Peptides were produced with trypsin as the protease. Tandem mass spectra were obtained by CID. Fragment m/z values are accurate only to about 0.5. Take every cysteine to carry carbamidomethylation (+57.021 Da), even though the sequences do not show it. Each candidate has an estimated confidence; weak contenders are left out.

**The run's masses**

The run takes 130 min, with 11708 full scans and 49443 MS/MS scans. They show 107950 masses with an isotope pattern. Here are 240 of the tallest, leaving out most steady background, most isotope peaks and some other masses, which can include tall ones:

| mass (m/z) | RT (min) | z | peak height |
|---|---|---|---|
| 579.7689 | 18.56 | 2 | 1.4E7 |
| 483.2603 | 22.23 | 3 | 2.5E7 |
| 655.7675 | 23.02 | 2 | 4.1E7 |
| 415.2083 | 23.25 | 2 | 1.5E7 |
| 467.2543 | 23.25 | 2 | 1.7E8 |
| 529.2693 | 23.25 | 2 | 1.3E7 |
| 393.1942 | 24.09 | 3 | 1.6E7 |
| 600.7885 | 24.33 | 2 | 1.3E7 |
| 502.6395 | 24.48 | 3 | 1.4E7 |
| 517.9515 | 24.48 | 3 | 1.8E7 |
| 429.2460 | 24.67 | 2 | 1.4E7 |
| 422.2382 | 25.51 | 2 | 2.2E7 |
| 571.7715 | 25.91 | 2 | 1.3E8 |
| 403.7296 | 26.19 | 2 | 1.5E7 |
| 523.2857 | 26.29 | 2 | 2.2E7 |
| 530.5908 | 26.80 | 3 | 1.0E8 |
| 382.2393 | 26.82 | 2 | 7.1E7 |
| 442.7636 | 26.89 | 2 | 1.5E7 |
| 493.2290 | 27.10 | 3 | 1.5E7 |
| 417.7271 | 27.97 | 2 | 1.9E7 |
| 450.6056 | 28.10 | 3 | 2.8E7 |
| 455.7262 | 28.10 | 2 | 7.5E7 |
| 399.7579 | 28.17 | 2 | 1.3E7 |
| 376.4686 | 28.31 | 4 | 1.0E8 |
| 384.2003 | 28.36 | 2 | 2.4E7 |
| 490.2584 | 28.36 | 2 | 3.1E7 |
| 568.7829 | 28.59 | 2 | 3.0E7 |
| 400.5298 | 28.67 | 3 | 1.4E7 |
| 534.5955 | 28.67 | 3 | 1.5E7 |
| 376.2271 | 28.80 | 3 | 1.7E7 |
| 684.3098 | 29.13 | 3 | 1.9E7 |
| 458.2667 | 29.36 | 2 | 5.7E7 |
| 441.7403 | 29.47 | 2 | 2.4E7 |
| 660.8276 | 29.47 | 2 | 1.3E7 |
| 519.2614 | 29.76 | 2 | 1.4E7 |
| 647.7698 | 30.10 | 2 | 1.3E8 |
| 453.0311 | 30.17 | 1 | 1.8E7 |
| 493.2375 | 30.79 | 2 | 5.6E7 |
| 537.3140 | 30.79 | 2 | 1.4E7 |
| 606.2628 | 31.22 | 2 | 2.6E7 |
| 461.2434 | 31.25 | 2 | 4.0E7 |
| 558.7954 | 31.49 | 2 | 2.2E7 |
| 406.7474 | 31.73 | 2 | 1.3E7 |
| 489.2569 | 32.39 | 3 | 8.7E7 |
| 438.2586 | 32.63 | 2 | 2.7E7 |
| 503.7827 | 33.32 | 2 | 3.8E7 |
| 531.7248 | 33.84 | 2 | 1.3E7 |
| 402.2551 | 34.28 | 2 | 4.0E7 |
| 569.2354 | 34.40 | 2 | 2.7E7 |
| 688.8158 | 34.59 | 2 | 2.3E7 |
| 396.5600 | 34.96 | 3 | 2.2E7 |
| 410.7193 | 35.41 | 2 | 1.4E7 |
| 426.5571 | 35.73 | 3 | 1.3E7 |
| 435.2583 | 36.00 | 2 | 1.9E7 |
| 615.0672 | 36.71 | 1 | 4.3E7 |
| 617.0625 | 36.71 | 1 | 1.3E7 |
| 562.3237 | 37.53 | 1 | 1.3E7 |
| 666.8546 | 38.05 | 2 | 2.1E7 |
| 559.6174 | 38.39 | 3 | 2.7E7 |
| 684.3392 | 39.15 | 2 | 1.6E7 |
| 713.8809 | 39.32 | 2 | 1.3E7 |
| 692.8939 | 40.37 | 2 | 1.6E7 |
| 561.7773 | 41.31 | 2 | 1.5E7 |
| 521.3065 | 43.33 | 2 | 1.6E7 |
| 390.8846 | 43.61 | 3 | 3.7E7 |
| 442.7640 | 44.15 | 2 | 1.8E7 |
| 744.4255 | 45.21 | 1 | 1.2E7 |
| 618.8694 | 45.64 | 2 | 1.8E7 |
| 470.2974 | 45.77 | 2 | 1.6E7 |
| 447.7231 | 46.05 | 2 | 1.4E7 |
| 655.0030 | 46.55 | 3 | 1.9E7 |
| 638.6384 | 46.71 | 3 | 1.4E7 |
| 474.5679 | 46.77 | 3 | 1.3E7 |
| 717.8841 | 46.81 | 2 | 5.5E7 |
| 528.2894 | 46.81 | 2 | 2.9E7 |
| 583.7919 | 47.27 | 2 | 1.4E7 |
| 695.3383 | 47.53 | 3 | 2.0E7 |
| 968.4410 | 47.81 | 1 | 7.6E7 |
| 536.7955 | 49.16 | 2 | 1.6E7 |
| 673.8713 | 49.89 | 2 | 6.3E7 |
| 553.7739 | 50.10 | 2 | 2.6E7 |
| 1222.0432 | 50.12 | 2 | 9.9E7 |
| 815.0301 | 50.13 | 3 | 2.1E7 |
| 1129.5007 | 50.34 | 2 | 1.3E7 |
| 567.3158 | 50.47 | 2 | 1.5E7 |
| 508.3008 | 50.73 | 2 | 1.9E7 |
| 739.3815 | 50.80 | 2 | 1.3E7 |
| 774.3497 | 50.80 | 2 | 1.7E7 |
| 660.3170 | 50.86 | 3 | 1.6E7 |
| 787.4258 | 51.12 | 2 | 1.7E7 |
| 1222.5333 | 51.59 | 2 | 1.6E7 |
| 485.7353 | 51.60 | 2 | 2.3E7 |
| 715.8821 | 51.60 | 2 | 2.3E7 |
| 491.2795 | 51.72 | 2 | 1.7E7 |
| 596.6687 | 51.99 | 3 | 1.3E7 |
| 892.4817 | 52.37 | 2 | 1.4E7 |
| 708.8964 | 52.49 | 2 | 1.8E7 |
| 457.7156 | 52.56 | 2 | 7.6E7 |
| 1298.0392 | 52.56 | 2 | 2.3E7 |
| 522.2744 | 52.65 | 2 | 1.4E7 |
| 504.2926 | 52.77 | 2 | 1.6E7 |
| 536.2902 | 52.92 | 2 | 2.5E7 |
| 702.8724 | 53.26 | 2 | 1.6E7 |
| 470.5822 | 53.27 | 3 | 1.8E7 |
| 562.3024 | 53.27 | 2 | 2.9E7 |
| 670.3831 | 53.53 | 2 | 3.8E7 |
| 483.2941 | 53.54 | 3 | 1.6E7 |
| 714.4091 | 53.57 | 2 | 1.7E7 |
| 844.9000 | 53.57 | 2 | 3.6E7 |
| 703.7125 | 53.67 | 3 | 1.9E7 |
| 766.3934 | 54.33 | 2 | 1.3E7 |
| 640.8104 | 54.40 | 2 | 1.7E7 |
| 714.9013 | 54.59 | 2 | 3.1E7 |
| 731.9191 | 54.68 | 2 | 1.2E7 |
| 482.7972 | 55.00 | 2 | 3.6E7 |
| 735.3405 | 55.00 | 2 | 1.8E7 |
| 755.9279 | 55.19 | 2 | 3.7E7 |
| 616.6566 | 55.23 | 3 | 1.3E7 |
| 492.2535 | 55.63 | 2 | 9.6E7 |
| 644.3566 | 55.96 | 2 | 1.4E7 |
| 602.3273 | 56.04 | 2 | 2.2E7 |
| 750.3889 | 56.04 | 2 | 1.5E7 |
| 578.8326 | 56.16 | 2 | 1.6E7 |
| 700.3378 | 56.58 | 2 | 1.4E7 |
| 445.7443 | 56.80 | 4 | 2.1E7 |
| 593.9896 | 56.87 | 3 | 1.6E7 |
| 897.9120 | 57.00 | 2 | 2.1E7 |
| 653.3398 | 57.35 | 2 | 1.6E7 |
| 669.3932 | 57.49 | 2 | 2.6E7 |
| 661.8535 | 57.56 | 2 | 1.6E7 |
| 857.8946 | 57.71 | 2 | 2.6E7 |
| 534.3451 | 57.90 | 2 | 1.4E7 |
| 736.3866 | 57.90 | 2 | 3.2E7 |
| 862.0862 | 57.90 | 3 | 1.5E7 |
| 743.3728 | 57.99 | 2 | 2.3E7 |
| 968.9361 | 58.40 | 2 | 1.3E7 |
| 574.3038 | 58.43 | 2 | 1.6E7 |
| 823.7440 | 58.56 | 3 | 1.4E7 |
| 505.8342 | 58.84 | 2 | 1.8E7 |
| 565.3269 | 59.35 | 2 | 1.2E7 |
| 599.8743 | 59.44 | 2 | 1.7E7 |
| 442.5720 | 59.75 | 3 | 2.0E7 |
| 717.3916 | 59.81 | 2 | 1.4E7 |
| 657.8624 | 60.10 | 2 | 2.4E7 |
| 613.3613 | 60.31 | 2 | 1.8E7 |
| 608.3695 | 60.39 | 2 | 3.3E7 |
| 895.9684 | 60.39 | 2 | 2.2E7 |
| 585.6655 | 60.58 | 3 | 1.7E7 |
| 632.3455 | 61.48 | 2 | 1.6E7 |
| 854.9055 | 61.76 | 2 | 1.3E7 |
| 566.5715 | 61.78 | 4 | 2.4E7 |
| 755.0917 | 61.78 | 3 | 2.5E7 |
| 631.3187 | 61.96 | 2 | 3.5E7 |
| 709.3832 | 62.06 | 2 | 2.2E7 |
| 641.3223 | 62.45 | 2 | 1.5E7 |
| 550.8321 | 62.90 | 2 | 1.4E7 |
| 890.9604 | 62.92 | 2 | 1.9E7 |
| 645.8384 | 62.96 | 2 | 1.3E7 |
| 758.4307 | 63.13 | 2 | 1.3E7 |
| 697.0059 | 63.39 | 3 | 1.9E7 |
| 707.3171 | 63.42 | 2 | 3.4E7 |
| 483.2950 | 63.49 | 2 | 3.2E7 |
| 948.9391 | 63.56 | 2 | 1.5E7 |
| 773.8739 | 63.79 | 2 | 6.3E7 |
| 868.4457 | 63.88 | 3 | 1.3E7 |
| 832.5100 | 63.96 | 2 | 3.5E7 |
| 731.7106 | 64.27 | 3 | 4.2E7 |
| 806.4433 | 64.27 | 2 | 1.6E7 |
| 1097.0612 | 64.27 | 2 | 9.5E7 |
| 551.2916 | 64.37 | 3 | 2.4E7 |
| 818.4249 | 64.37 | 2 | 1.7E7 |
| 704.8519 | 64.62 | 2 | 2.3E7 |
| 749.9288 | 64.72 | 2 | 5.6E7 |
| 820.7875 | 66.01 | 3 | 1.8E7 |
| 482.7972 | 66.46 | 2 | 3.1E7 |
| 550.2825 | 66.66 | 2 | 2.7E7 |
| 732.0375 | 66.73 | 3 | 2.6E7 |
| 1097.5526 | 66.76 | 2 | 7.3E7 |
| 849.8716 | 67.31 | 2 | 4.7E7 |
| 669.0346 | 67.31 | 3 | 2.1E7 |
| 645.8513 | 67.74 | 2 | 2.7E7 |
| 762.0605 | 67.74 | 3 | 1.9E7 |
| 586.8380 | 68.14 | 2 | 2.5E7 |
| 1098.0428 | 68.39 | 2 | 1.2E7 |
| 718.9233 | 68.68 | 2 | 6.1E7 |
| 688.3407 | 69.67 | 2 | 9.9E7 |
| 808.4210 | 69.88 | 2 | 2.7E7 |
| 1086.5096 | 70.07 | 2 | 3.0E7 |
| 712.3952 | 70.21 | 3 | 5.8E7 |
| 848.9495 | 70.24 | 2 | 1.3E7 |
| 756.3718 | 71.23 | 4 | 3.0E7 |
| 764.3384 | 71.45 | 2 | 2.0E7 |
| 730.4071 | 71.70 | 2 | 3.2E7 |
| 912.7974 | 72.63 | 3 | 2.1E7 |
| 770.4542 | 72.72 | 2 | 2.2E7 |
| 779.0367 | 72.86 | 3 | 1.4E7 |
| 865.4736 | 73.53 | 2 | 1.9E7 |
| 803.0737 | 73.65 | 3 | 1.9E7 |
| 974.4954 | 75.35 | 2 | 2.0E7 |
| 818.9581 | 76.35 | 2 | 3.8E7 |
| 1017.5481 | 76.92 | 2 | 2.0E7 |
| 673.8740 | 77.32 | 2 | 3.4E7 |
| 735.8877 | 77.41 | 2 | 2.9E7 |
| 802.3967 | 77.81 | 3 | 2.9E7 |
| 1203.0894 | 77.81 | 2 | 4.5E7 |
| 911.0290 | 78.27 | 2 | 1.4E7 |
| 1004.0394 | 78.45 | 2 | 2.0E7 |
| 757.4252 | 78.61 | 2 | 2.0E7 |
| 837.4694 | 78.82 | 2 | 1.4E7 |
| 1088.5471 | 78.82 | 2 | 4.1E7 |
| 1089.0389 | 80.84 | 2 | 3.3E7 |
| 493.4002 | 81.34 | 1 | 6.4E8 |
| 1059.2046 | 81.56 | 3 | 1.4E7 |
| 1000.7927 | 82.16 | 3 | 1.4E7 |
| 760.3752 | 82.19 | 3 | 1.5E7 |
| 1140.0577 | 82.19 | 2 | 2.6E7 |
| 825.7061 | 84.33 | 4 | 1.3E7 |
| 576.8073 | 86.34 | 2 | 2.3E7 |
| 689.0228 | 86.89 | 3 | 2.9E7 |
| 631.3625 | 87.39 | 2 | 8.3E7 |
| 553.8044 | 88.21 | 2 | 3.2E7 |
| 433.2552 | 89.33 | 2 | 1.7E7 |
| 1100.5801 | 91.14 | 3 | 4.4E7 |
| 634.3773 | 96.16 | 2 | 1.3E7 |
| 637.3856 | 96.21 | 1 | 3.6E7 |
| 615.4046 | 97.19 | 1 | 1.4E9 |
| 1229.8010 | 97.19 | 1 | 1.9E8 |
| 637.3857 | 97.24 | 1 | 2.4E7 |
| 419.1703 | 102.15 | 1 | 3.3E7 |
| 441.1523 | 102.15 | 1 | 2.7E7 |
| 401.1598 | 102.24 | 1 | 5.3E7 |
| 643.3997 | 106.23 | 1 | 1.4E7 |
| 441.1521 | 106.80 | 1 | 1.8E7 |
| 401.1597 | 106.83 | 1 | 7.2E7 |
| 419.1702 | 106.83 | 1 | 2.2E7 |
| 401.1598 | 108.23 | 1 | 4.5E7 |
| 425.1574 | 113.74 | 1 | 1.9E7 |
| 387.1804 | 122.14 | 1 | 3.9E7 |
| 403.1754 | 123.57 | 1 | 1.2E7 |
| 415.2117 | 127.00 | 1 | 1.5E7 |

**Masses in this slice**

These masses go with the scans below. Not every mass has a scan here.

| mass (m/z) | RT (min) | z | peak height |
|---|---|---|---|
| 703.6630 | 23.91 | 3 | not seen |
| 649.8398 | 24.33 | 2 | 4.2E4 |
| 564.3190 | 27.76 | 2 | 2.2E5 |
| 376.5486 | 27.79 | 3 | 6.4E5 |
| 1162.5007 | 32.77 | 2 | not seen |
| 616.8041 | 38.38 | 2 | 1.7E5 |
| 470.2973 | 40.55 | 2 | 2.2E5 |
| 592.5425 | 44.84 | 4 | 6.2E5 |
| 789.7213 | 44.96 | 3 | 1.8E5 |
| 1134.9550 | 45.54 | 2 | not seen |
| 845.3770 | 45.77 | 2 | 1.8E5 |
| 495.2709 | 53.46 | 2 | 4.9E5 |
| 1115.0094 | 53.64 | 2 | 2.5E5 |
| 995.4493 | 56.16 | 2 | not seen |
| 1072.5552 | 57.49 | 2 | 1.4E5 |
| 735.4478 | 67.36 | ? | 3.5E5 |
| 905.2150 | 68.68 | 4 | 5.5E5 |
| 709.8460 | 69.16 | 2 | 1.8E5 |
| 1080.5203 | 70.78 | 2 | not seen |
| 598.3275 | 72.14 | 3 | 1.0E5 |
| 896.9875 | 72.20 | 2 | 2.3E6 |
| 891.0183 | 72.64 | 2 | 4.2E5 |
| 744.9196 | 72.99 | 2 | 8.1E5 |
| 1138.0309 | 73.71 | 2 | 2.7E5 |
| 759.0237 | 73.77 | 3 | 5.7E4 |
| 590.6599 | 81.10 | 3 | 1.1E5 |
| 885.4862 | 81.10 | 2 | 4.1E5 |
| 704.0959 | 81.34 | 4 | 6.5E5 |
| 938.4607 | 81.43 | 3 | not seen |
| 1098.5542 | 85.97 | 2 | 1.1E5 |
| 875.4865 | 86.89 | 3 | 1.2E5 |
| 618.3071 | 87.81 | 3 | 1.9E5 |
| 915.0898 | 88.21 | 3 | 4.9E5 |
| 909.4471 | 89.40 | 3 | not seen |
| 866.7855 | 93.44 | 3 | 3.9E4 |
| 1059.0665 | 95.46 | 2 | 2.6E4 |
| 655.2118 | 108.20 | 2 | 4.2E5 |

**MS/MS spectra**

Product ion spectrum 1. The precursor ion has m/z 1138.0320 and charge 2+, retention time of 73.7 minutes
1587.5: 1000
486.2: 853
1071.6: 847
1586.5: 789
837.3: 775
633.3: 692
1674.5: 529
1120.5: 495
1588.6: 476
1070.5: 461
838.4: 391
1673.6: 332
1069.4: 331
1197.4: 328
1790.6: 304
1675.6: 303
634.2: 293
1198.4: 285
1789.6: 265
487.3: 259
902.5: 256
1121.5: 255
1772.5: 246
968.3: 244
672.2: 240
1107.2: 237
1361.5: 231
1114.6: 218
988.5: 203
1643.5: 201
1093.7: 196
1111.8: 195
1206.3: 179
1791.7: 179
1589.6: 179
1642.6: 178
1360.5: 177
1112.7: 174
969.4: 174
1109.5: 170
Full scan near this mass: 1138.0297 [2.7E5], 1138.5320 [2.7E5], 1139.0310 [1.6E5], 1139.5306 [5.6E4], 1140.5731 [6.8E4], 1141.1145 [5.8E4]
Best match: ATIANMSPEYGATMGFFPVDR (firm)
Peak labels: y_4 at 486.2 | y_5 at 633.3 | y_7 at 837.3 | y_8 at 968.3 | y_9 at 1069.4 | y_11 at 1197.4 | y_12 at 1360.5 | y_14 at 1586.5 | y_15 at 1673.6 | b_12 at 1206.3 | b_16 at 1642.6 | b_17 at 1789.6 | b_7-NH3 at 672.2 | y_4 iso1 at 487.3 | y_5 iso1 at 634.2 | y_7 iso1 at 838.4 | y_8 iso1 at 969.4 | y_11 iso1 at 1198.4 | b_16 iso1 at 1643.5 | b_17 iso1 at 1790.6

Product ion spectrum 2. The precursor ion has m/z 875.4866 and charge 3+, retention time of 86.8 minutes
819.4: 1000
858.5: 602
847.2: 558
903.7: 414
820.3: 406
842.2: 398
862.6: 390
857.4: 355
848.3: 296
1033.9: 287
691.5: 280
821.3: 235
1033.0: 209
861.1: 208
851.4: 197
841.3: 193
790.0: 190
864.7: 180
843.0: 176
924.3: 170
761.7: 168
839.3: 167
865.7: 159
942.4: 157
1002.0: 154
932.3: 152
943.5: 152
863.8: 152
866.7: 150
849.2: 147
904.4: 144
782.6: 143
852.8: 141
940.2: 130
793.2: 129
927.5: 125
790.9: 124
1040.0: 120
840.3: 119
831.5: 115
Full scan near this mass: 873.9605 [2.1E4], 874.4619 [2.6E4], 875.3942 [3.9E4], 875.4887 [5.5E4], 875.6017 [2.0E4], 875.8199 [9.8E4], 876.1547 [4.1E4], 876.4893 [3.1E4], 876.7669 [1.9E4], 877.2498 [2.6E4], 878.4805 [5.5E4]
Best match: ISTASAQLGLPELQLGIIPGFGGTQR (tentative)
Peak labels: y_8 at 819.4 | y_9 at 932.3 | y_16++ at 842.2 | b_10 at 942.4 | b_17++ at 847.2 | b_18++ at 903.7 | y_8 iso1 at 820.3

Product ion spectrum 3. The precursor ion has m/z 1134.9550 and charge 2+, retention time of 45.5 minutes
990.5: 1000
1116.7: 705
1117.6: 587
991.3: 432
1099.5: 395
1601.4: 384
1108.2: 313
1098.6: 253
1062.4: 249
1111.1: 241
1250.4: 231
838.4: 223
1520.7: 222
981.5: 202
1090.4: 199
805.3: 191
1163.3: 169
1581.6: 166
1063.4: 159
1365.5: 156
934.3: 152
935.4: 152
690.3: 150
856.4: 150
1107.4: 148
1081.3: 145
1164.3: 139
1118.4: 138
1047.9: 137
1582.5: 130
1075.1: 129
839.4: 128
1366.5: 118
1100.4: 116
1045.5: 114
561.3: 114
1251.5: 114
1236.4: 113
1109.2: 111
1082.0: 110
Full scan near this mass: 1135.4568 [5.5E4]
Best match: SSDPDADSEDSTQEDEWLSR (firm)
Peak labels: y_4 at 561.3 | y_5 at 690.3 | y_6 at 805.3 | y_7 at 934.3 | y_8 at 1062.4 | y_10 at 1250.4 | y_11 at 1365.5 | y_13 at 1581.6 | y_17++ at 990.5 | y_18++ at 1047.9 | y_17-H2O++ at 981.5 | y_8 iso1 at 1063.4 | y_10 iso1 at 1251.5 | y_11 iso1 at 1366.5 | y_13 iso1 at 1582.5

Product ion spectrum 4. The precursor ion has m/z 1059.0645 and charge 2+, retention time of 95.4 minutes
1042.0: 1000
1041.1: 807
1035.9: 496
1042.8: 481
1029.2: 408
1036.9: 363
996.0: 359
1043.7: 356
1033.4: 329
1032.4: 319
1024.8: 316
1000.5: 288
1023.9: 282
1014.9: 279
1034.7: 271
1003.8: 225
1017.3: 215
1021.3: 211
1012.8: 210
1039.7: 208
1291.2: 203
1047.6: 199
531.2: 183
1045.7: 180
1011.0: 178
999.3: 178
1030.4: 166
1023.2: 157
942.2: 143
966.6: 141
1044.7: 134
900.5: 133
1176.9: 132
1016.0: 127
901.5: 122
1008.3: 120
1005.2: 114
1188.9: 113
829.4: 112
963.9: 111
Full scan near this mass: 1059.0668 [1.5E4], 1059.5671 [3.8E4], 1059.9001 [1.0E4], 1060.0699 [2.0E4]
Best match: EQLLEASGELFANIASGVLR (tentative)
Peak labels: y_5 at 531.2 | y_8 at 829.4 | y_9 at 900.5 | y_10 at 1047.6

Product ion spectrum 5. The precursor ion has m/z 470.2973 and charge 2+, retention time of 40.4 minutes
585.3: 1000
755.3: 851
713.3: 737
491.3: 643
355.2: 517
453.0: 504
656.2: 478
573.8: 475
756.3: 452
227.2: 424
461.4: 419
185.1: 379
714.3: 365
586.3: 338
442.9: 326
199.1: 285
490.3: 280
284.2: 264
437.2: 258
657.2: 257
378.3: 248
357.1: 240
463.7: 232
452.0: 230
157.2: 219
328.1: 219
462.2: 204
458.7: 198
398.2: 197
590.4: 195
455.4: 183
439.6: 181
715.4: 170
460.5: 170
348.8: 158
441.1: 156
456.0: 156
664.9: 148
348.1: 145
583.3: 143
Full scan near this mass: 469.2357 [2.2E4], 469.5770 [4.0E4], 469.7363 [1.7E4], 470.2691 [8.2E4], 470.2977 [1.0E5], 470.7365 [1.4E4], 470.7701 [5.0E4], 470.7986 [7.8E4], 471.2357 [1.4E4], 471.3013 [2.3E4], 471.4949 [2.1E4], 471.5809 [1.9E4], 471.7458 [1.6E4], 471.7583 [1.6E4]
Best match: LLQPIIDK (good)
Peak labels: y_5 at 585.3 | y_6 at 713.3 | b_2 at 227.2 | b_3 at 355.2 | a_2 at 199.1 | y_3-H2O or y_6++ at 357.1 | precursor-H2O++ at 461.4 | y_5 iso1 at 586.3 | y_6 iso1 at 714.3

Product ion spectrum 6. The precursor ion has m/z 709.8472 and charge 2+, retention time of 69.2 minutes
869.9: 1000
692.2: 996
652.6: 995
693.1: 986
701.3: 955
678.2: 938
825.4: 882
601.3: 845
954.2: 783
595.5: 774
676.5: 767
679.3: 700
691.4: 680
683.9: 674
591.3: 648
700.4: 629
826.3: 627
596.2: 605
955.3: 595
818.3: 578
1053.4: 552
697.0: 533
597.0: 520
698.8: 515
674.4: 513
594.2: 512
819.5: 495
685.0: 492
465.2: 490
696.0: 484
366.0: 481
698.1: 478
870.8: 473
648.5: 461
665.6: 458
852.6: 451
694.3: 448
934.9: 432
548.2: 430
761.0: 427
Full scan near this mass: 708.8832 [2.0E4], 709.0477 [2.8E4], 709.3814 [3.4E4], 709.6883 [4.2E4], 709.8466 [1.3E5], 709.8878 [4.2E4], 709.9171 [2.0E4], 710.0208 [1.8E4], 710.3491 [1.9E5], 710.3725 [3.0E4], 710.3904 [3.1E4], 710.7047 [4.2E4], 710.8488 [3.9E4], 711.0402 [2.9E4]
Best match: AFFVEFSELDSK (firm)
Peak labels: y_5 at 591.3 | y_6 at 678.2 | y_7 at 825.4 | y_9 at 1053.4 | y_11++ at 674.4 | b_3 at 366.0 | b_4 at 465.2 | b_5 at 594.2

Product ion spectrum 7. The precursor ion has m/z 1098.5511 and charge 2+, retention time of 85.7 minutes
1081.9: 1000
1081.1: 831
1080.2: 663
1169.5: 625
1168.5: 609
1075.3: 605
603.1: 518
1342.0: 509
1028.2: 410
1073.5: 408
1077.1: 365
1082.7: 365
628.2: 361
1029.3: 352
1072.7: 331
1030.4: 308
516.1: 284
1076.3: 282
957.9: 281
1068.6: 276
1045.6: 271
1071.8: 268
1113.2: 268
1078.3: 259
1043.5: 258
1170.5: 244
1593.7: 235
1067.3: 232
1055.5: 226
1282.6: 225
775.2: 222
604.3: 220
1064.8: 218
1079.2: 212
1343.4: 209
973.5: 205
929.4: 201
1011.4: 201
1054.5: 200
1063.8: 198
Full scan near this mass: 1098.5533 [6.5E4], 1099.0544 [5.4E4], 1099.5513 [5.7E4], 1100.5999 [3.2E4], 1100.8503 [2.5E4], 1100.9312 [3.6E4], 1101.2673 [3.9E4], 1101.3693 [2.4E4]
Best match: LDMADLAANLPAAAAALSPEDR (tentative); or QLPATM[Oxidation]QEGVGGPAGGGQRGGVR (speculative)
Another sequence also explains some of the peaks.
Peak labels (best match): y_4 at 516.1 | y_5 at 603.1 | y_9 at 929.4 | y_12 at 1168.5 | b_17 at 1593.7 | y_11-NH3 at 1054.5 | b_10-NH3 at 1011.4 | y_5 iso1 at 604.3

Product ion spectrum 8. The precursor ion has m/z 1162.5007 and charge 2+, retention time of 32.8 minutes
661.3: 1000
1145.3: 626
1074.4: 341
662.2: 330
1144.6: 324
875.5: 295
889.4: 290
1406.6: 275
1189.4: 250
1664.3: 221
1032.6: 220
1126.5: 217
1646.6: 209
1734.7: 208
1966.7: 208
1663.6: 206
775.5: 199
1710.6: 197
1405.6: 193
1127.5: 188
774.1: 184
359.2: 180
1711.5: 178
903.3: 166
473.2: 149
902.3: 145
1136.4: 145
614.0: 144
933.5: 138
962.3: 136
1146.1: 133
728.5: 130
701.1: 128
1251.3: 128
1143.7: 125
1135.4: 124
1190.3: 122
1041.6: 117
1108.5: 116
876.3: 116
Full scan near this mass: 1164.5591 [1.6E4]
Best match: LESEMNSQSEDGQDISTNPSR (firm)
Peak labels: y_3 at 359.2 | y_4 at 473.2 | y_6 at 661.3 | y_8 at 889.4 | y_10 at 1074.4 | y_11 at 1189.4 | y_13 at 1405.6 | y_16 at 1734.7 | y_17++ at 933.5 | y_19++ at 1041.6 | b_10 at 1135.4 | b_15 at 1663.6 | y_19-H2O++ at 1032.6 | b_8-NH3 at 902.3 | b_15-NH3 at 1646.6 | y_6 iso1 at 662.2 | y_11 iso1 at 1190.3

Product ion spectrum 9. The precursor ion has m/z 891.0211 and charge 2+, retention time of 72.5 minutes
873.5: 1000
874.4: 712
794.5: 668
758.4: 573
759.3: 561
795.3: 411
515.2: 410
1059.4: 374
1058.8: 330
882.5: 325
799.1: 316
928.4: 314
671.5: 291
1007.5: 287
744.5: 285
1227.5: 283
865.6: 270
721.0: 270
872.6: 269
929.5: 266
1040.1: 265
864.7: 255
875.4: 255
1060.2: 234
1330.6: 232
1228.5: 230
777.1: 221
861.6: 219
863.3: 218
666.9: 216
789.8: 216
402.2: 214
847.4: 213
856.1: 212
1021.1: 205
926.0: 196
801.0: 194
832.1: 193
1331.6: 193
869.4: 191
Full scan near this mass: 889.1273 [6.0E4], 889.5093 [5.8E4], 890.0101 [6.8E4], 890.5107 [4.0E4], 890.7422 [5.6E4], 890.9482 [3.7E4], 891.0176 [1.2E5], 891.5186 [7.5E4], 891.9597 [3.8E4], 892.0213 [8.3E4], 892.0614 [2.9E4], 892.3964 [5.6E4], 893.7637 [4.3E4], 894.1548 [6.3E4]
Best match: LDILVNNAGISGVILNR (good)
Peak labels: y_3 at 402.2 | y_4 at 515.2 | y_6 at 671.5 | y_7 at 758.4 | y_9 at 928.4 | y_12 at 1227.5 | y_15++ at 777.1 | y_12 iso1 at 1228.5

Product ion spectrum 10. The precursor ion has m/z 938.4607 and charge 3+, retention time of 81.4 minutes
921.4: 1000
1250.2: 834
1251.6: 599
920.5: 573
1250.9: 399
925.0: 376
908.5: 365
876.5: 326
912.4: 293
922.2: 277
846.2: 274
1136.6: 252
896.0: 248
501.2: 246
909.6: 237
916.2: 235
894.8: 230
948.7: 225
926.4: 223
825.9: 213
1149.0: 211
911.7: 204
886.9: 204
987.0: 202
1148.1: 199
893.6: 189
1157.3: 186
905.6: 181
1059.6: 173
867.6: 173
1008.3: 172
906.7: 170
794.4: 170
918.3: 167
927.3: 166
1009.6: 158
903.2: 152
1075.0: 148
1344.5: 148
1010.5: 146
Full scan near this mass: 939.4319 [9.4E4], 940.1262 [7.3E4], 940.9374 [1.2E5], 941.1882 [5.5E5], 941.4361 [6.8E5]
Best match: EGKPMAELAVWMEVEAHQFEPVASK (good)
Peak labels: y_5 at 501.2 | y_8 at 905.6 | y_15++ at 894.8 | y_22++ at 1250.2 | y_23+++ at 876.5 | b_16++ at 886.9 | b_20++ at 1157.3 | b_20-H2O++ at 1148.1

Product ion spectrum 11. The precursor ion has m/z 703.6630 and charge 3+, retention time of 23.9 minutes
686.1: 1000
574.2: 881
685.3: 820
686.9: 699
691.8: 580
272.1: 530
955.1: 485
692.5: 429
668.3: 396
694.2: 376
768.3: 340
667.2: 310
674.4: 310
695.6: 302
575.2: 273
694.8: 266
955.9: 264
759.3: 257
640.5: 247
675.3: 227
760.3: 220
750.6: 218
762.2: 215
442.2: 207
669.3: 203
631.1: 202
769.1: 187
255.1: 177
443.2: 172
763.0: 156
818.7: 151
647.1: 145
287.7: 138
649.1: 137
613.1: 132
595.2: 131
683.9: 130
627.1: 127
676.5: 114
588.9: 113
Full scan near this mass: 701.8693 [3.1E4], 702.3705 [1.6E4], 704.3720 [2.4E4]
Best match: SLSGQASTAEKDGDSTPGSSAR (good)
Peak labels: y_6 at 574.2 | y_6++ at 287.7 | y_8 at 762.2 | y_17++ at 818.7 | y_20++ at 955.1 | b_7 at 631.1 | b_14++ at 674.4 | b_16++ at 768.3 | b_16-H2O++ at 759.3 | y_6 iso1 at 575.2

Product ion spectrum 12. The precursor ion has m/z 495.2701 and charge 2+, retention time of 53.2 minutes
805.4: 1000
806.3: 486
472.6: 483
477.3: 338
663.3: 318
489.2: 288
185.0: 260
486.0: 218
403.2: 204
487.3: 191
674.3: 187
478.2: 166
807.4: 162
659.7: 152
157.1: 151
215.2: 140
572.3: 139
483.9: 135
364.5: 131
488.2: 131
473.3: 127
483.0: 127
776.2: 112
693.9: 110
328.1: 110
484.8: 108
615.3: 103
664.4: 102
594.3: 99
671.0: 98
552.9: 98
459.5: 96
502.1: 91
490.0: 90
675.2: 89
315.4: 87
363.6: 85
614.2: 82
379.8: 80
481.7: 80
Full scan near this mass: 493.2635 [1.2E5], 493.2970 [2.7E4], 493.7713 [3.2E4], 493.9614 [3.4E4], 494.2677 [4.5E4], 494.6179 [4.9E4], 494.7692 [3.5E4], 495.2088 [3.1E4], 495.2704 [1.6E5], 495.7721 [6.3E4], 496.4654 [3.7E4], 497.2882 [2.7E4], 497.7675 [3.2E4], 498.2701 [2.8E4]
Best match: AIMDDLLAK (tentative)
Peak labels: y_6 at 674.3 | y_7 at 805.4 | b_2 at 185.0 | a_2 at 157.1 | y_7++ or a_4 at 403.2 | y_6 iso1 at 675.2 | y_7 iso1 at 806.3

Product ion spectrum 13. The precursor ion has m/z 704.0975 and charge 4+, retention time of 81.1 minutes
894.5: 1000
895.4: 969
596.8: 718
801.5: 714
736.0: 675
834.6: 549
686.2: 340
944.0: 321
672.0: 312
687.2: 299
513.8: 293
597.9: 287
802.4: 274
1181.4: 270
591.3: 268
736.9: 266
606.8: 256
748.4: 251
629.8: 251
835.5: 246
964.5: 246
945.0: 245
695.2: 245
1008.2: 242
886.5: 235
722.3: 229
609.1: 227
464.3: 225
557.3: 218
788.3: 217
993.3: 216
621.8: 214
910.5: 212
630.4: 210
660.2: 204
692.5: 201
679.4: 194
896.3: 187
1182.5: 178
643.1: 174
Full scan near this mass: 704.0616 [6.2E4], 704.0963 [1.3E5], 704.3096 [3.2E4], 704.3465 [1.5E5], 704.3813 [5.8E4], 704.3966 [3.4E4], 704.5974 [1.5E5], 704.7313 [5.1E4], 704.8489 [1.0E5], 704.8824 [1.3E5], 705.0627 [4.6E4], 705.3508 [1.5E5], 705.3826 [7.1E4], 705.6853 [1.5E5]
Best match: EGKPMAELAVWMEVEAHQFEPVASK (good)
Peak labels: y_6 at 630.4 | y_10++ at 557.3 | y_11++ at 621.8 | y_13++ at 736.0 | y_14++ at 801.5 | y_15++ at 894.5 | y_15+++ at 596.8 | y_16++ at 944.0 | y_16+++ at 629.8 | b_9++ at 464.3 | b_10++ at 513.8 | b_11++ at 606.8 | b_16++ at 886.5 | b_9-NH3 at 910.5

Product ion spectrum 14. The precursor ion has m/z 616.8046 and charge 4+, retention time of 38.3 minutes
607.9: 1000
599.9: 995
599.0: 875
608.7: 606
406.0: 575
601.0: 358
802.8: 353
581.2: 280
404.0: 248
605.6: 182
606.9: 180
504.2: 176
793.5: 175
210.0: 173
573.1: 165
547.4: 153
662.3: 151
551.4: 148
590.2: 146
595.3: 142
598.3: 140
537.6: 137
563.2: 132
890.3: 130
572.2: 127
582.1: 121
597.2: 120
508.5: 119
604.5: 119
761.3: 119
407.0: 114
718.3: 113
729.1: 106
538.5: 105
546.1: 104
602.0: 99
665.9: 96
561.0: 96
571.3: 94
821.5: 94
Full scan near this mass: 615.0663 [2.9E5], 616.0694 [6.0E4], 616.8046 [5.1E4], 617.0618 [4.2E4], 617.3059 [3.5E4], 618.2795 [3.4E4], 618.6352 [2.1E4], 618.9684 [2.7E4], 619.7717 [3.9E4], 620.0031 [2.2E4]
Best match: unassigned

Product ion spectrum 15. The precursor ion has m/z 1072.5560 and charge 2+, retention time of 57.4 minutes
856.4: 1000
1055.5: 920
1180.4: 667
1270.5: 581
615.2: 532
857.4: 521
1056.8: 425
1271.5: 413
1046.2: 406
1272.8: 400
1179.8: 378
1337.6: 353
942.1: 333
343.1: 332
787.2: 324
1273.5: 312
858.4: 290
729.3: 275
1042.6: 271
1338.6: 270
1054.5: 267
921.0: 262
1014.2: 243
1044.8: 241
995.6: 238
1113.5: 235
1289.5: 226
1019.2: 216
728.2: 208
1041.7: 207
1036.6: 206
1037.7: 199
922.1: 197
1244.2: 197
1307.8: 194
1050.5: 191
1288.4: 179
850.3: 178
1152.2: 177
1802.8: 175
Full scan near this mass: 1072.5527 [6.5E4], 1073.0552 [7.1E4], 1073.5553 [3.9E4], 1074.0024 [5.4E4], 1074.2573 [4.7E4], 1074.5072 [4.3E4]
Best match: AILVSDAMETGTVQINSAPAR (good)
Peak labels: y_3 at 343.1 | y_6 at 615.2 | y_7 at 728.2 | y_8 at 856.4 | y_10 at 1056.8 | y_11 at 1113.5 | b_13 at 1288.4 | b_13-H2O at 1270.5 | y_8 iso1 at 857.4 | b_13-H2O iso1 at 1271.5

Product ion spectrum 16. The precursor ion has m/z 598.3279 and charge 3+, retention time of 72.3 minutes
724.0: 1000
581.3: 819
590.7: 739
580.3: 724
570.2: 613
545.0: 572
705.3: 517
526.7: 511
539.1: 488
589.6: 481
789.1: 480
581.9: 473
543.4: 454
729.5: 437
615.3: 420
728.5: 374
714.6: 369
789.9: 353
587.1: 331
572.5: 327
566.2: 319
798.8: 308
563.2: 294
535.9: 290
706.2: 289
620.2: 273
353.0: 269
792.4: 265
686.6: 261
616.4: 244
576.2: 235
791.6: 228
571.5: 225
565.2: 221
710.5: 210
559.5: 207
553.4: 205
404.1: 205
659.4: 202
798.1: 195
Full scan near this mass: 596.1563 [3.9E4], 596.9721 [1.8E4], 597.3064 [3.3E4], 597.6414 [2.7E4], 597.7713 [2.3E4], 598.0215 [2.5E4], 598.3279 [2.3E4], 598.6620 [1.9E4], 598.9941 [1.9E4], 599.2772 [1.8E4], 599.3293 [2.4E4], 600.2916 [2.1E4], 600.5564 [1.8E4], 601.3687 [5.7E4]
Best match: VVIFGVPGAFTPTCSLK (good)
Peak labels: y_6 at 705.3 | y_15++ at 798.1 | b_6 at 615.3 | b_11++ at 545.0 | b_14++ at 724.0 | b_11-H2O++ at 535.9 | y_6 iso1 at 706.2

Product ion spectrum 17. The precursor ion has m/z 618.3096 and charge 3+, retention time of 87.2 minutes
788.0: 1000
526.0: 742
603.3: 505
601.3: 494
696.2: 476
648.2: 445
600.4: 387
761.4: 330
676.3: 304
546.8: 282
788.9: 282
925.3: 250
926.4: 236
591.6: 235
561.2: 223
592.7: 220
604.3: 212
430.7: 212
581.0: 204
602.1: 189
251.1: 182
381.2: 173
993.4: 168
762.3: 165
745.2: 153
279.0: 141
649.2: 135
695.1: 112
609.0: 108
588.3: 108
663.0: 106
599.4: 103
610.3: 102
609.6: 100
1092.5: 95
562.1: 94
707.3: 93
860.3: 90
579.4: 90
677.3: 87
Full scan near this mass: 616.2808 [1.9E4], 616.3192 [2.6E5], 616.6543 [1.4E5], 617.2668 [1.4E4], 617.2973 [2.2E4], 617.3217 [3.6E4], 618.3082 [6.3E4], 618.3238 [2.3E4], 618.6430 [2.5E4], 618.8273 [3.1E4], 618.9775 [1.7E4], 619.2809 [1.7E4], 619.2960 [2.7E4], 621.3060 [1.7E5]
Best match: DYPFANDGLVLWDSIK (good)
Peak labels: y_5 at 648.2 | y_6 at 761.4 | y_6++ at 381.2 | y_7 at 860.3 | y_7++ at 430.7 | y_14++ at 788.0 | b_2 at 279.0 | b_9 at 993.4 | b_10 at 1092.5 | b_10++ at 546.8 | b_11++ at 603.3 | b_12++ at 696.2 | a_2 at 251.1 | y_5 iso1 at 649.2 | y_6 iso1 at 762.3

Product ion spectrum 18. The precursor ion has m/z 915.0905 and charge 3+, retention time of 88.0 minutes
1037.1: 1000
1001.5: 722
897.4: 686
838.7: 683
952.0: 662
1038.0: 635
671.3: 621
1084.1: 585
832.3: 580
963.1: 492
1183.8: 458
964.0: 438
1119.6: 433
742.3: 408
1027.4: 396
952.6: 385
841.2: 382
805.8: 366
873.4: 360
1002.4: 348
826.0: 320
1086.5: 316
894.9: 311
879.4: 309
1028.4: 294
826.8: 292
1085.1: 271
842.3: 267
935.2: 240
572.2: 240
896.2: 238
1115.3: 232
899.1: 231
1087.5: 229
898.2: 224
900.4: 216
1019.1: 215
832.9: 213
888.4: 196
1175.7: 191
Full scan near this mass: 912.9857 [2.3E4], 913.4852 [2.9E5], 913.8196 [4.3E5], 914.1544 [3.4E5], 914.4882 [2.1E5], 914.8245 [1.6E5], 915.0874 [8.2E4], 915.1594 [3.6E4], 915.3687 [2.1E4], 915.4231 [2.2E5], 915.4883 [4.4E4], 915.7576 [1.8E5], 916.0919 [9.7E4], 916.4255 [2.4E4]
Best match: DDVELVAVNDPFITTDYM[Oxidation]TYMFK (tentative); or DDVELVAVNDPFITTDYMTYM[Oxidation]FK (speculative)
Positional isomers that this scan does not fully resolve.
Peak labels (best match): y_14++ at 894.9 | y_15++ at 952.0 | y_16++ at 1001.5 | y_17++ at 1037.1 | y_18++ at 1086.5 | b_5 at 572.2 | b_6 at 671.3 | b_7 at 742.3 | b_8 at 841.2 | b_16++ at 873.4 | b_18-H2O++ at 1019.1 | b_8 iso1 at 842.3

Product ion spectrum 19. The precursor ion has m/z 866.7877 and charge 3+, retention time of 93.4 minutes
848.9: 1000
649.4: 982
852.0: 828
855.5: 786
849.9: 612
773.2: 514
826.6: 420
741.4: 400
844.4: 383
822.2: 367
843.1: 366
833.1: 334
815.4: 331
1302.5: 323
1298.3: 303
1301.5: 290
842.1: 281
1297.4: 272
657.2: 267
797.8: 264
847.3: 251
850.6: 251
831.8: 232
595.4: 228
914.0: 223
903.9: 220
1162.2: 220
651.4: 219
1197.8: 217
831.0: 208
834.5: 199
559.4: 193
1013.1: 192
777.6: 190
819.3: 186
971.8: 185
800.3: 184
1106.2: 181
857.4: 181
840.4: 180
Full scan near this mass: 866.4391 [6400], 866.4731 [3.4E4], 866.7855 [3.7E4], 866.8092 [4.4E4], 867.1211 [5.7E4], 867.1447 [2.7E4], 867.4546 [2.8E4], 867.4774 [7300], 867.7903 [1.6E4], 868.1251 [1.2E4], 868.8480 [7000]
Best match: VCCLGLTSLLALPADQLPMEALGR (tentative)
Peak labels: y_7 at 773.2 | y_12 at 1297.4 | y_12++ at 649.4 | y_14++ at 741.4 | y_15++ at 797.8 | b_12 at 1301.5 | b_12++ at 651.4 | b_16++ at 857.4

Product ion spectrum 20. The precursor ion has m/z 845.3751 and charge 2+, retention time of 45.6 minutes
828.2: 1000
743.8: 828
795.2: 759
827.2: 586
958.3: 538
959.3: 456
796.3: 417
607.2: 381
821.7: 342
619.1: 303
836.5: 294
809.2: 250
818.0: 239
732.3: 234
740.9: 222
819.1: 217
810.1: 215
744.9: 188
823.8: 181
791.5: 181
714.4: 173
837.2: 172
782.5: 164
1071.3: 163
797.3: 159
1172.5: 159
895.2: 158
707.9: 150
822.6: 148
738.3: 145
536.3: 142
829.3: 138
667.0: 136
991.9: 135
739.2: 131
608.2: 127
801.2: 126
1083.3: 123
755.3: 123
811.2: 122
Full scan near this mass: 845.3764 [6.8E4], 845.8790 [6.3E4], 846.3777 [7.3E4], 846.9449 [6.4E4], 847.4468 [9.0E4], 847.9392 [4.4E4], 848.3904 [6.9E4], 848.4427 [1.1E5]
Best match: LSDSDTLYGMAQCTK (firm)
Peak labels: y_5 at 607.2 | y_6 at 738.3 | y_7 at 795.2 | y_8 at 958.3 | y_9 at 1071.3 | y_10 at 1172.5 | b_6 at 619.1 | b_7 at 732.3 | b_8 at 895.2 | b_10 at 1083.3 | y_4 or y_9++ at 536.3 | precursor-H2O++ at 836.5 | y_5 iso1 at 608.2 | y_7 iso1 at 796.3

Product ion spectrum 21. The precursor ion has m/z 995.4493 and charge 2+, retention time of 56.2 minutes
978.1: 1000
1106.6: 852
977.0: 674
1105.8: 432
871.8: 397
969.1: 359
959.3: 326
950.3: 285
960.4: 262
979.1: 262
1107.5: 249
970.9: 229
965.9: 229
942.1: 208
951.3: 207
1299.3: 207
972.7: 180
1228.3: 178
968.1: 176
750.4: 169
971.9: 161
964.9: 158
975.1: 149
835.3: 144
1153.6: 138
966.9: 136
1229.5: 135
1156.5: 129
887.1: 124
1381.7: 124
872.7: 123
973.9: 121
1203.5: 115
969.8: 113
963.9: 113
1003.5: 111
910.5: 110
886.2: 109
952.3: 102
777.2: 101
Best match: VAYATNAADYDSAMEELR (good)
Peak labels: y_7 at 835.3 | y_8 at 950.3 | y_10 at 1228.3 | y_11 at 1299.3 | y_16++ at 910.5 | y_8 iso1 at 951.3 | y_10 iso1 at 1229.5

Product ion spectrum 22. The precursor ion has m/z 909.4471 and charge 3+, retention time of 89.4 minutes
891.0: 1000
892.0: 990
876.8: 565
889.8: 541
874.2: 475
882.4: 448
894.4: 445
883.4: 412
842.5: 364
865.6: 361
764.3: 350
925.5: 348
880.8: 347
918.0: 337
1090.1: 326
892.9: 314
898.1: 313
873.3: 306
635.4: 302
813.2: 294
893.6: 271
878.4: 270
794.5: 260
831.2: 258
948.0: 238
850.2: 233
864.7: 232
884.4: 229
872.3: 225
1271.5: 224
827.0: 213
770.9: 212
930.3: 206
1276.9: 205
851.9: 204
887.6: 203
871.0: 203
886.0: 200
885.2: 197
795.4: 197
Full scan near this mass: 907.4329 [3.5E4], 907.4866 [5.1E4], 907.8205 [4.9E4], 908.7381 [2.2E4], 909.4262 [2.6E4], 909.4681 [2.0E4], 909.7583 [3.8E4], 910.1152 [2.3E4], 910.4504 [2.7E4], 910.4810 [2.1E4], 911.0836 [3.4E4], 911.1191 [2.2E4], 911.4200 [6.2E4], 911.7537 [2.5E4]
Best match: NASENDEELREYSLQALESFLLR (good)
Peak labels: y_5 at 635.4 | y_6 at 764.3 | y_21++ at 1271.5 | b_15++ at 889.8 | b_16++ at 925.5 | b_19++ at 1090.1 | b_8-NH3 at 872.3 | y_11 or b_22++ at 1276.9

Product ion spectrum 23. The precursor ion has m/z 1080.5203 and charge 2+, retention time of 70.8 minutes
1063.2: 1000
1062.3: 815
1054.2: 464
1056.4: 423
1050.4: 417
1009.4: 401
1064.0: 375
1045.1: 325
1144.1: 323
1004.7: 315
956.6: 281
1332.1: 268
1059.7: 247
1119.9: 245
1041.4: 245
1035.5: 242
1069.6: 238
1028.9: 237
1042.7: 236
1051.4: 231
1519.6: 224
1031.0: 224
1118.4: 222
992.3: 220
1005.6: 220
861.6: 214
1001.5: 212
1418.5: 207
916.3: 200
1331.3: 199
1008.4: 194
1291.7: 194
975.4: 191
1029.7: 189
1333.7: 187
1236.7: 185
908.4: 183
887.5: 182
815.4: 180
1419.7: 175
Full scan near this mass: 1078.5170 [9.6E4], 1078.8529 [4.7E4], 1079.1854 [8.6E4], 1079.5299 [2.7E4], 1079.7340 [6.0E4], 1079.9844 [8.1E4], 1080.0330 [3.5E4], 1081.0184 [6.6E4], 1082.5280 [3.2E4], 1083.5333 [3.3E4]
Best match: GLAQEAATSSYFNMDNLISK (tentative); or ASPADASASASAPAAAASRSEGTR (speculative)
Another sequence also explains some of the peaks.
Peak labels (best match): y_12 at 1418.5 | y_13 at 1519.6 | b_10 at 916.3 | y_12 iso1 at 1419.7

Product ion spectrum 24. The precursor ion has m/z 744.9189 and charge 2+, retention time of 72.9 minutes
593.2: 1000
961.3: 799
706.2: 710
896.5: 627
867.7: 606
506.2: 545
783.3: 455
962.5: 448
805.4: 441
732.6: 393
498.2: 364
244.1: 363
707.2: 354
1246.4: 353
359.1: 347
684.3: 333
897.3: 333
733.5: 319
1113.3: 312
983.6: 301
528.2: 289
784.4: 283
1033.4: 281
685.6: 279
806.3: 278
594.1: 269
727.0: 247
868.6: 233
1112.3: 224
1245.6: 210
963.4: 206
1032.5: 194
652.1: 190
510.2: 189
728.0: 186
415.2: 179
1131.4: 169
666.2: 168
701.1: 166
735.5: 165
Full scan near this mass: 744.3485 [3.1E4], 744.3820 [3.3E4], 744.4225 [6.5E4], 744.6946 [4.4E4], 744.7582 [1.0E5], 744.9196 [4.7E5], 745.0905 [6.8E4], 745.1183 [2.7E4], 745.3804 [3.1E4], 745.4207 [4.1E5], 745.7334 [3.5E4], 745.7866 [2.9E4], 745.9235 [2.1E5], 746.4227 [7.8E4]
Best match: ITEIAGVVLSFDPK (firm)
Peak labels: y_2 at 244.1 | y_3 at 359.1 | y_4 at 506.2 | y_5 at 593.2 | y_6 at 706.2 | y_7 at 805.4 | y_9 at 961.3 | y_10 at 1032.5 | b_5 at 528.2 | b_7 at 684.3 | b_8 at 783.3 | b_9 at 896.5 | b_10 at 983.6 | b_12 at 1245.6 | b_5-H2O at 510.2 | b_7-H2O at 666.2 | y_5 iso1 at 594.1 | y_6 iso1 at 707.2 | b_8 iso1 at 784.4 | y_7 iso1 at 806.3 | b_9 iso1 at 897.3 | y_9 iso1 at 962.5

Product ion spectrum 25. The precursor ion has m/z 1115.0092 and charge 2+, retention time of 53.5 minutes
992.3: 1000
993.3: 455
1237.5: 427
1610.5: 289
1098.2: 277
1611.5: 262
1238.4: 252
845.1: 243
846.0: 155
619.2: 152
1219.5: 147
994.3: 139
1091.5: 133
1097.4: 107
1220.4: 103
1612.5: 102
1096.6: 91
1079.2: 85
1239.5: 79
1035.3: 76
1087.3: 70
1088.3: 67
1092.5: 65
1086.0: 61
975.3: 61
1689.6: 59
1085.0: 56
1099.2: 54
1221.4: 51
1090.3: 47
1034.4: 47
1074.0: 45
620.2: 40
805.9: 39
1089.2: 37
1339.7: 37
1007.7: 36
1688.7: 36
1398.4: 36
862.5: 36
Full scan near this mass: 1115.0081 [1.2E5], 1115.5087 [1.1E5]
Best match: VDQYLPDGSYVPGNNNSFDK (good)
Peak labels: y_9 at 992.3 | y_10 at 1091.5 | y_13 at 1398.4 | y_15 at 1610.5 | y_15++ at 805.9 | y_16++ at 862.5 | b_5 at 619.2 | b_11 at 1237.5 | b_11-H2O at 1219.5 | b_5 iso1 at 620.2 | y_9 iso1 at 993.3 | y_10 iso1 at 1092.5 | b_11 iso1 at 1238.4 | y_15 iso1 at 1611.5

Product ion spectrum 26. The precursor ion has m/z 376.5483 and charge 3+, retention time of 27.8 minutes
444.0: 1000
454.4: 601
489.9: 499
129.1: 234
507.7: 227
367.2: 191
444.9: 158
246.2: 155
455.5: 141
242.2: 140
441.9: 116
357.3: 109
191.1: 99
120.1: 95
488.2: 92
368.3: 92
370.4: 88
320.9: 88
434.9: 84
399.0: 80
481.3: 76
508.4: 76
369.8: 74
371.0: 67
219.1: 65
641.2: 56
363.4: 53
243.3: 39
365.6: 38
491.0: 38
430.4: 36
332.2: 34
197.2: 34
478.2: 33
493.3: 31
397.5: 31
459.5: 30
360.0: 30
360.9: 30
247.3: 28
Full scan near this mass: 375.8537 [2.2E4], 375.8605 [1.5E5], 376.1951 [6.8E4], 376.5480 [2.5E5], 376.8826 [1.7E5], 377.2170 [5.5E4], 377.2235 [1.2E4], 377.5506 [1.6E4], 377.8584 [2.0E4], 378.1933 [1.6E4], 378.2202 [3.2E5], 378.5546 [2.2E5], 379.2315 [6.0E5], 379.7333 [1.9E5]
Best match: LKPGDELEVK (firm)
Peak labels: y_2 at 246.2 | y_4 at 488.2 | y_6++ at 367.2 | y_8++ at 444.0 | y_9++ at 507.7 | b_2 at 242.2 | b_6++ at 320.9 | b_8++ at 441.9 | y_1-H2O at 129.1 | y_3-H2O at 357.3 | y_8-H2O++ at 434.9 | b_5-H2O at 493.3

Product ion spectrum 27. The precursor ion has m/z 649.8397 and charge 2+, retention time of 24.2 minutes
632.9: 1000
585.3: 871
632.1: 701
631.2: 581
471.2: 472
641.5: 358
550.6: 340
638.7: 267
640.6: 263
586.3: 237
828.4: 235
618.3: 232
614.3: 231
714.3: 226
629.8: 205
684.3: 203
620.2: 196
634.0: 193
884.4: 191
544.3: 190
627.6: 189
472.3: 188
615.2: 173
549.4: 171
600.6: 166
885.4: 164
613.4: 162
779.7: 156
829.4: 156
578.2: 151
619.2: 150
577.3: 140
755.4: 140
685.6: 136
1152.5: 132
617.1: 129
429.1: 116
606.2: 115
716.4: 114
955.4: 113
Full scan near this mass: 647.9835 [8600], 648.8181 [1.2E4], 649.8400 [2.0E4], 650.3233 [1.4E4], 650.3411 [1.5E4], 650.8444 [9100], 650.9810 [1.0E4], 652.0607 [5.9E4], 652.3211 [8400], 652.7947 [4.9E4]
Best match: SGGAAAEAVNPQVK (firm)
Peak labels: y_4 at 471.2 | y_5 at 585.3 | y_6 at 684.3 | y_7 at 755.4 | y_8 at 884.4 | y_9 at 955.4 | y_11++ at 549.4 | b_7 at 544.3 | b_9 at 714.3 | b_10 at 828.4 | b_13 at 1152.5 | y_4 iso1 at 472.3 | y_5 iso1 at 586.3 | b_10 iso1 at 829.4

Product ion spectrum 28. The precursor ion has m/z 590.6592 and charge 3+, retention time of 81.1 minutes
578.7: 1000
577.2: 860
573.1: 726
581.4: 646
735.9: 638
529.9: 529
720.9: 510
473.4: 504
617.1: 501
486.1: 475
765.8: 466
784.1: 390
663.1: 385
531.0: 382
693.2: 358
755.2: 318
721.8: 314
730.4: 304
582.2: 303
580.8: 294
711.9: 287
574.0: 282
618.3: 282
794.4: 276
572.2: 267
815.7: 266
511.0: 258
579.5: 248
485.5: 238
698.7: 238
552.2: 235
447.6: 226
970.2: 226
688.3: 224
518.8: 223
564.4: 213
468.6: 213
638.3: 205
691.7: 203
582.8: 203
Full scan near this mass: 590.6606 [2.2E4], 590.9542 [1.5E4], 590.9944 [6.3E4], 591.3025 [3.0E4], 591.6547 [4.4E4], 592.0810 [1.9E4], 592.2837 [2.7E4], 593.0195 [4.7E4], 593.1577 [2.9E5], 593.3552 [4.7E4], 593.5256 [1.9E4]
Best match: ELSPATLLSQLNEIGGK (good)
Peak labels: y_6 at 617.1 | y_7 at 730.4 | y_9++ at 473.4 | y_10++ at 529.9 | y_14++ at 720.9 | b_11++ at 577.2 | b_15++ at 784.1

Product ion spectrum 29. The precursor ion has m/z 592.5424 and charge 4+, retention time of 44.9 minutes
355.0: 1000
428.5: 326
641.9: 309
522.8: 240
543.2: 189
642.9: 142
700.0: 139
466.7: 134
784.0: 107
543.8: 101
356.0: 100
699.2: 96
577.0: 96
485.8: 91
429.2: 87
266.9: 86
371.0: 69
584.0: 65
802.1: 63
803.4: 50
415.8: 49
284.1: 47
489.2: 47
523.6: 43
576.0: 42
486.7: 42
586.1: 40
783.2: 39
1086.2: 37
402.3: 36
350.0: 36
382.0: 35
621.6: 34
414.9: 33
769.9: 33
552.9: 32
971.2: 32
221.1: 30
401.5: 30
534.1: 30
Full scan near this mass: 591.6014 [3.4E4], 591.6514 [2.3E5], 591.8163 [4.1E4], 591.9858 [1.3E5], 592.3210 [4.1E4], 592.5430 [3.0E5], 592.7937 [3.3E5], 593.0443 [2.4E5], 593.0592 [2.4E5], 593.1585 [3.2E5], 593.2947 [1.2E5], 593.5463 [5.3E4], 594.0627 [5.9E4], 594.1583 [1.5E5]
Best match: DGEHEFSPADPVTEVNIKPGTK (good)
Peak labels: y_4 at 402.3 | y_12+++ at 428.5 | y_13++ at 699.2 | y_13+++ at 466.7 | y_15+++ at 522.8 | b_7 at 802.1 | b_9++ at 485.8 | b_10++ at 543.2 | b_3-H2O at 284.1

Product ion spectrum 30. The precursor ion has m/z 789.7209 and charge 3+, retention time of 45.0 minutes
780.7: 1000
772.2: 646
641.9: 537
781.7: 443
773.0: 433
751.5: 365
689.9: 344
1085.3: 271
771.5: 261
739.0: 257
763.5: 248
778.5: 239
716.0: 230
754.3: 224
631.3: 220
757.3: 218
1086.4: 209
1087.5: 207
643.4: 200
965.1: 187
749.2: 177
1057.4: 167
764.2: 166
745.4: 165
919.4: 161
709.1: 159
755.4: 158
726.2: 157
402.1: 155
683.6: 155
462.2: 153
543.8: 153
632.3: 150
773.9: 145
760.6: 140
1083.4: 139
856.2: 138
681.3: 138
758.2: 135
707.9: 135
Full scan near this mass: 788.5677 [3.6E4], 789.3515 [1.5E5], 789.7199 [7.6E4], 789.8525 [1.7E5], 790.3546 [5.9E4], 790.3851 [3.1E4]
Best match: DGEHEFSPADPVTEVNIKPGTK (good)
Peak labels: y_4 at 402.1 | y_6 at 643.4 | y_7 at 757.3 | y_12++ at 641.9 | y_18++ at 965.1 | y_21+++ at 751.5 | b_10 at 1085.3 | b_17++ at 919.4 | y_7 iso1 at 758.2

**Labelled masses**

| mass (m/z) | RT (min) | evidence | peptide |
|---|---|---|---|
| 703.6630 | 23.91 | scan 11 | SLSGQASTAEKDGDSTPGSSAR |
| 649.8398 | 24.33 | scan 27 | SGGAAAEAVNPQVK |
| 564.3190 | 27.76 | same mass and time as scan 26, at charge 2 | LKPGDELEVK |
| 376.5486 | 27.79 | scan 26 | LKPGDELEVK |
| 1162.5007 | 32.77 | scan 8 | LESEMNSQSEDGQDISTNPSR |
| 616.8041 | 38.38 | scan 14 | no label |
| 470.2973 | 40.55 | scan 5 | LLQPIIDK |
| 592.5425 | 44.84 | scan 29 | DGEHEFSPADPVTEVNIKPGTK |
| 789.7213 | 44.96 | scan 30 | DGEHEFSPADPVTEVNIKPGTK |
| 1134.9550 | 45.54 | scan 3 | SSDPDADSEDSTQEDEWLSR |
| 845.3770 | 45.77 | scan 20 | LSDSDTLYGMAQCTK |
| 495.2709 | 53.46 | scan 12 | AIMDDLLAK (uncertain) |
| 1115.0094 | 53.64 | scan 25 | VDQYLPDGSYVPGNNNSFDK |
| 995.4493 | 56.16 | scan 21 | VAYATNAADYDSAMEELR |
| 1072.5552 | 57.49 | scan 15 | AILVSDAMETGTVQINSAPAR |
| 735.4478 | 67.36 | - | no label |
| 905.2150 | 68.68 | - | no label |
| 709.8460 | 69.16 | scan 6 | AFFVEFSELDSK |
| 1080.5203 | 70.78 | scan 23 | GLAQEAATSSYFNMDNLISK (uncertain) |
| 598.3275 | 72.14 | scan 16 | VVIFGVPGAFTPTCSLK |
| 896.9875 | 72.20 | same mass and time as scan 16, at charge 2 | VVIFGVPGAFTPTCSLK |
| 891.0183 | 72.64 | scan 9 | LDILVNNAGISGVILNR |
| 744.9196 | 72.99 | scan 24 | ITEIAGVVLSFDPK |
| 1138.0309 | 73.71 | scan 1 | ATIANMSPEYGATMGFFPVDR |
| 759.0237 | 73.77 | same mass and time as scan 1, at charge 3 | ATIANMSPEYGATMGFFPVDR |
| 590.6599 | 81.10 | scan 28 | ELSPATLLSQLNEIGGK |
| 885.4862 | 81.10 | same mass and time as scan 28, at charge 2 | ELSPATLLSQLNEIGGK |
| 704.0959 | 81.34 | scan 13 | EGKPMAELAVWMEVEAHQFEPVASK |
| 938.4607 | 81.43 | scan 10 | EGKPMAELAVWMEVEAHQFEPVASK |
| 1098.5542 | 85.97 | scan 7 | LDMADLAANLPAAAAALSPEDR (uncertain) |
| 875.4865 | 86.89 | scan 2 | ISTASAQLGLPELQLGIIPGFGGTQR (uncertain) |
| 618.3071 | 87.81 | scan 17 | DYPFANDGLVLWDSIK |
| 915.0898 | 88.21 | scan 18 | DDVELVAVNDPFITTDYM[Oxidation]TYMFK (only a guess) |
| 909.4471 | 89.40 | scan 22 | NASENDEELREYSLQALESFLLR |
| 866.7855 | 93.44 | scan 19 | VCCLGLTSLLALPADQLPMEALGR (uncertain) |
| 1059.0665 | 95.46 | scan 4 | EQLLEASGELFANIASGVLR (uncertain) |
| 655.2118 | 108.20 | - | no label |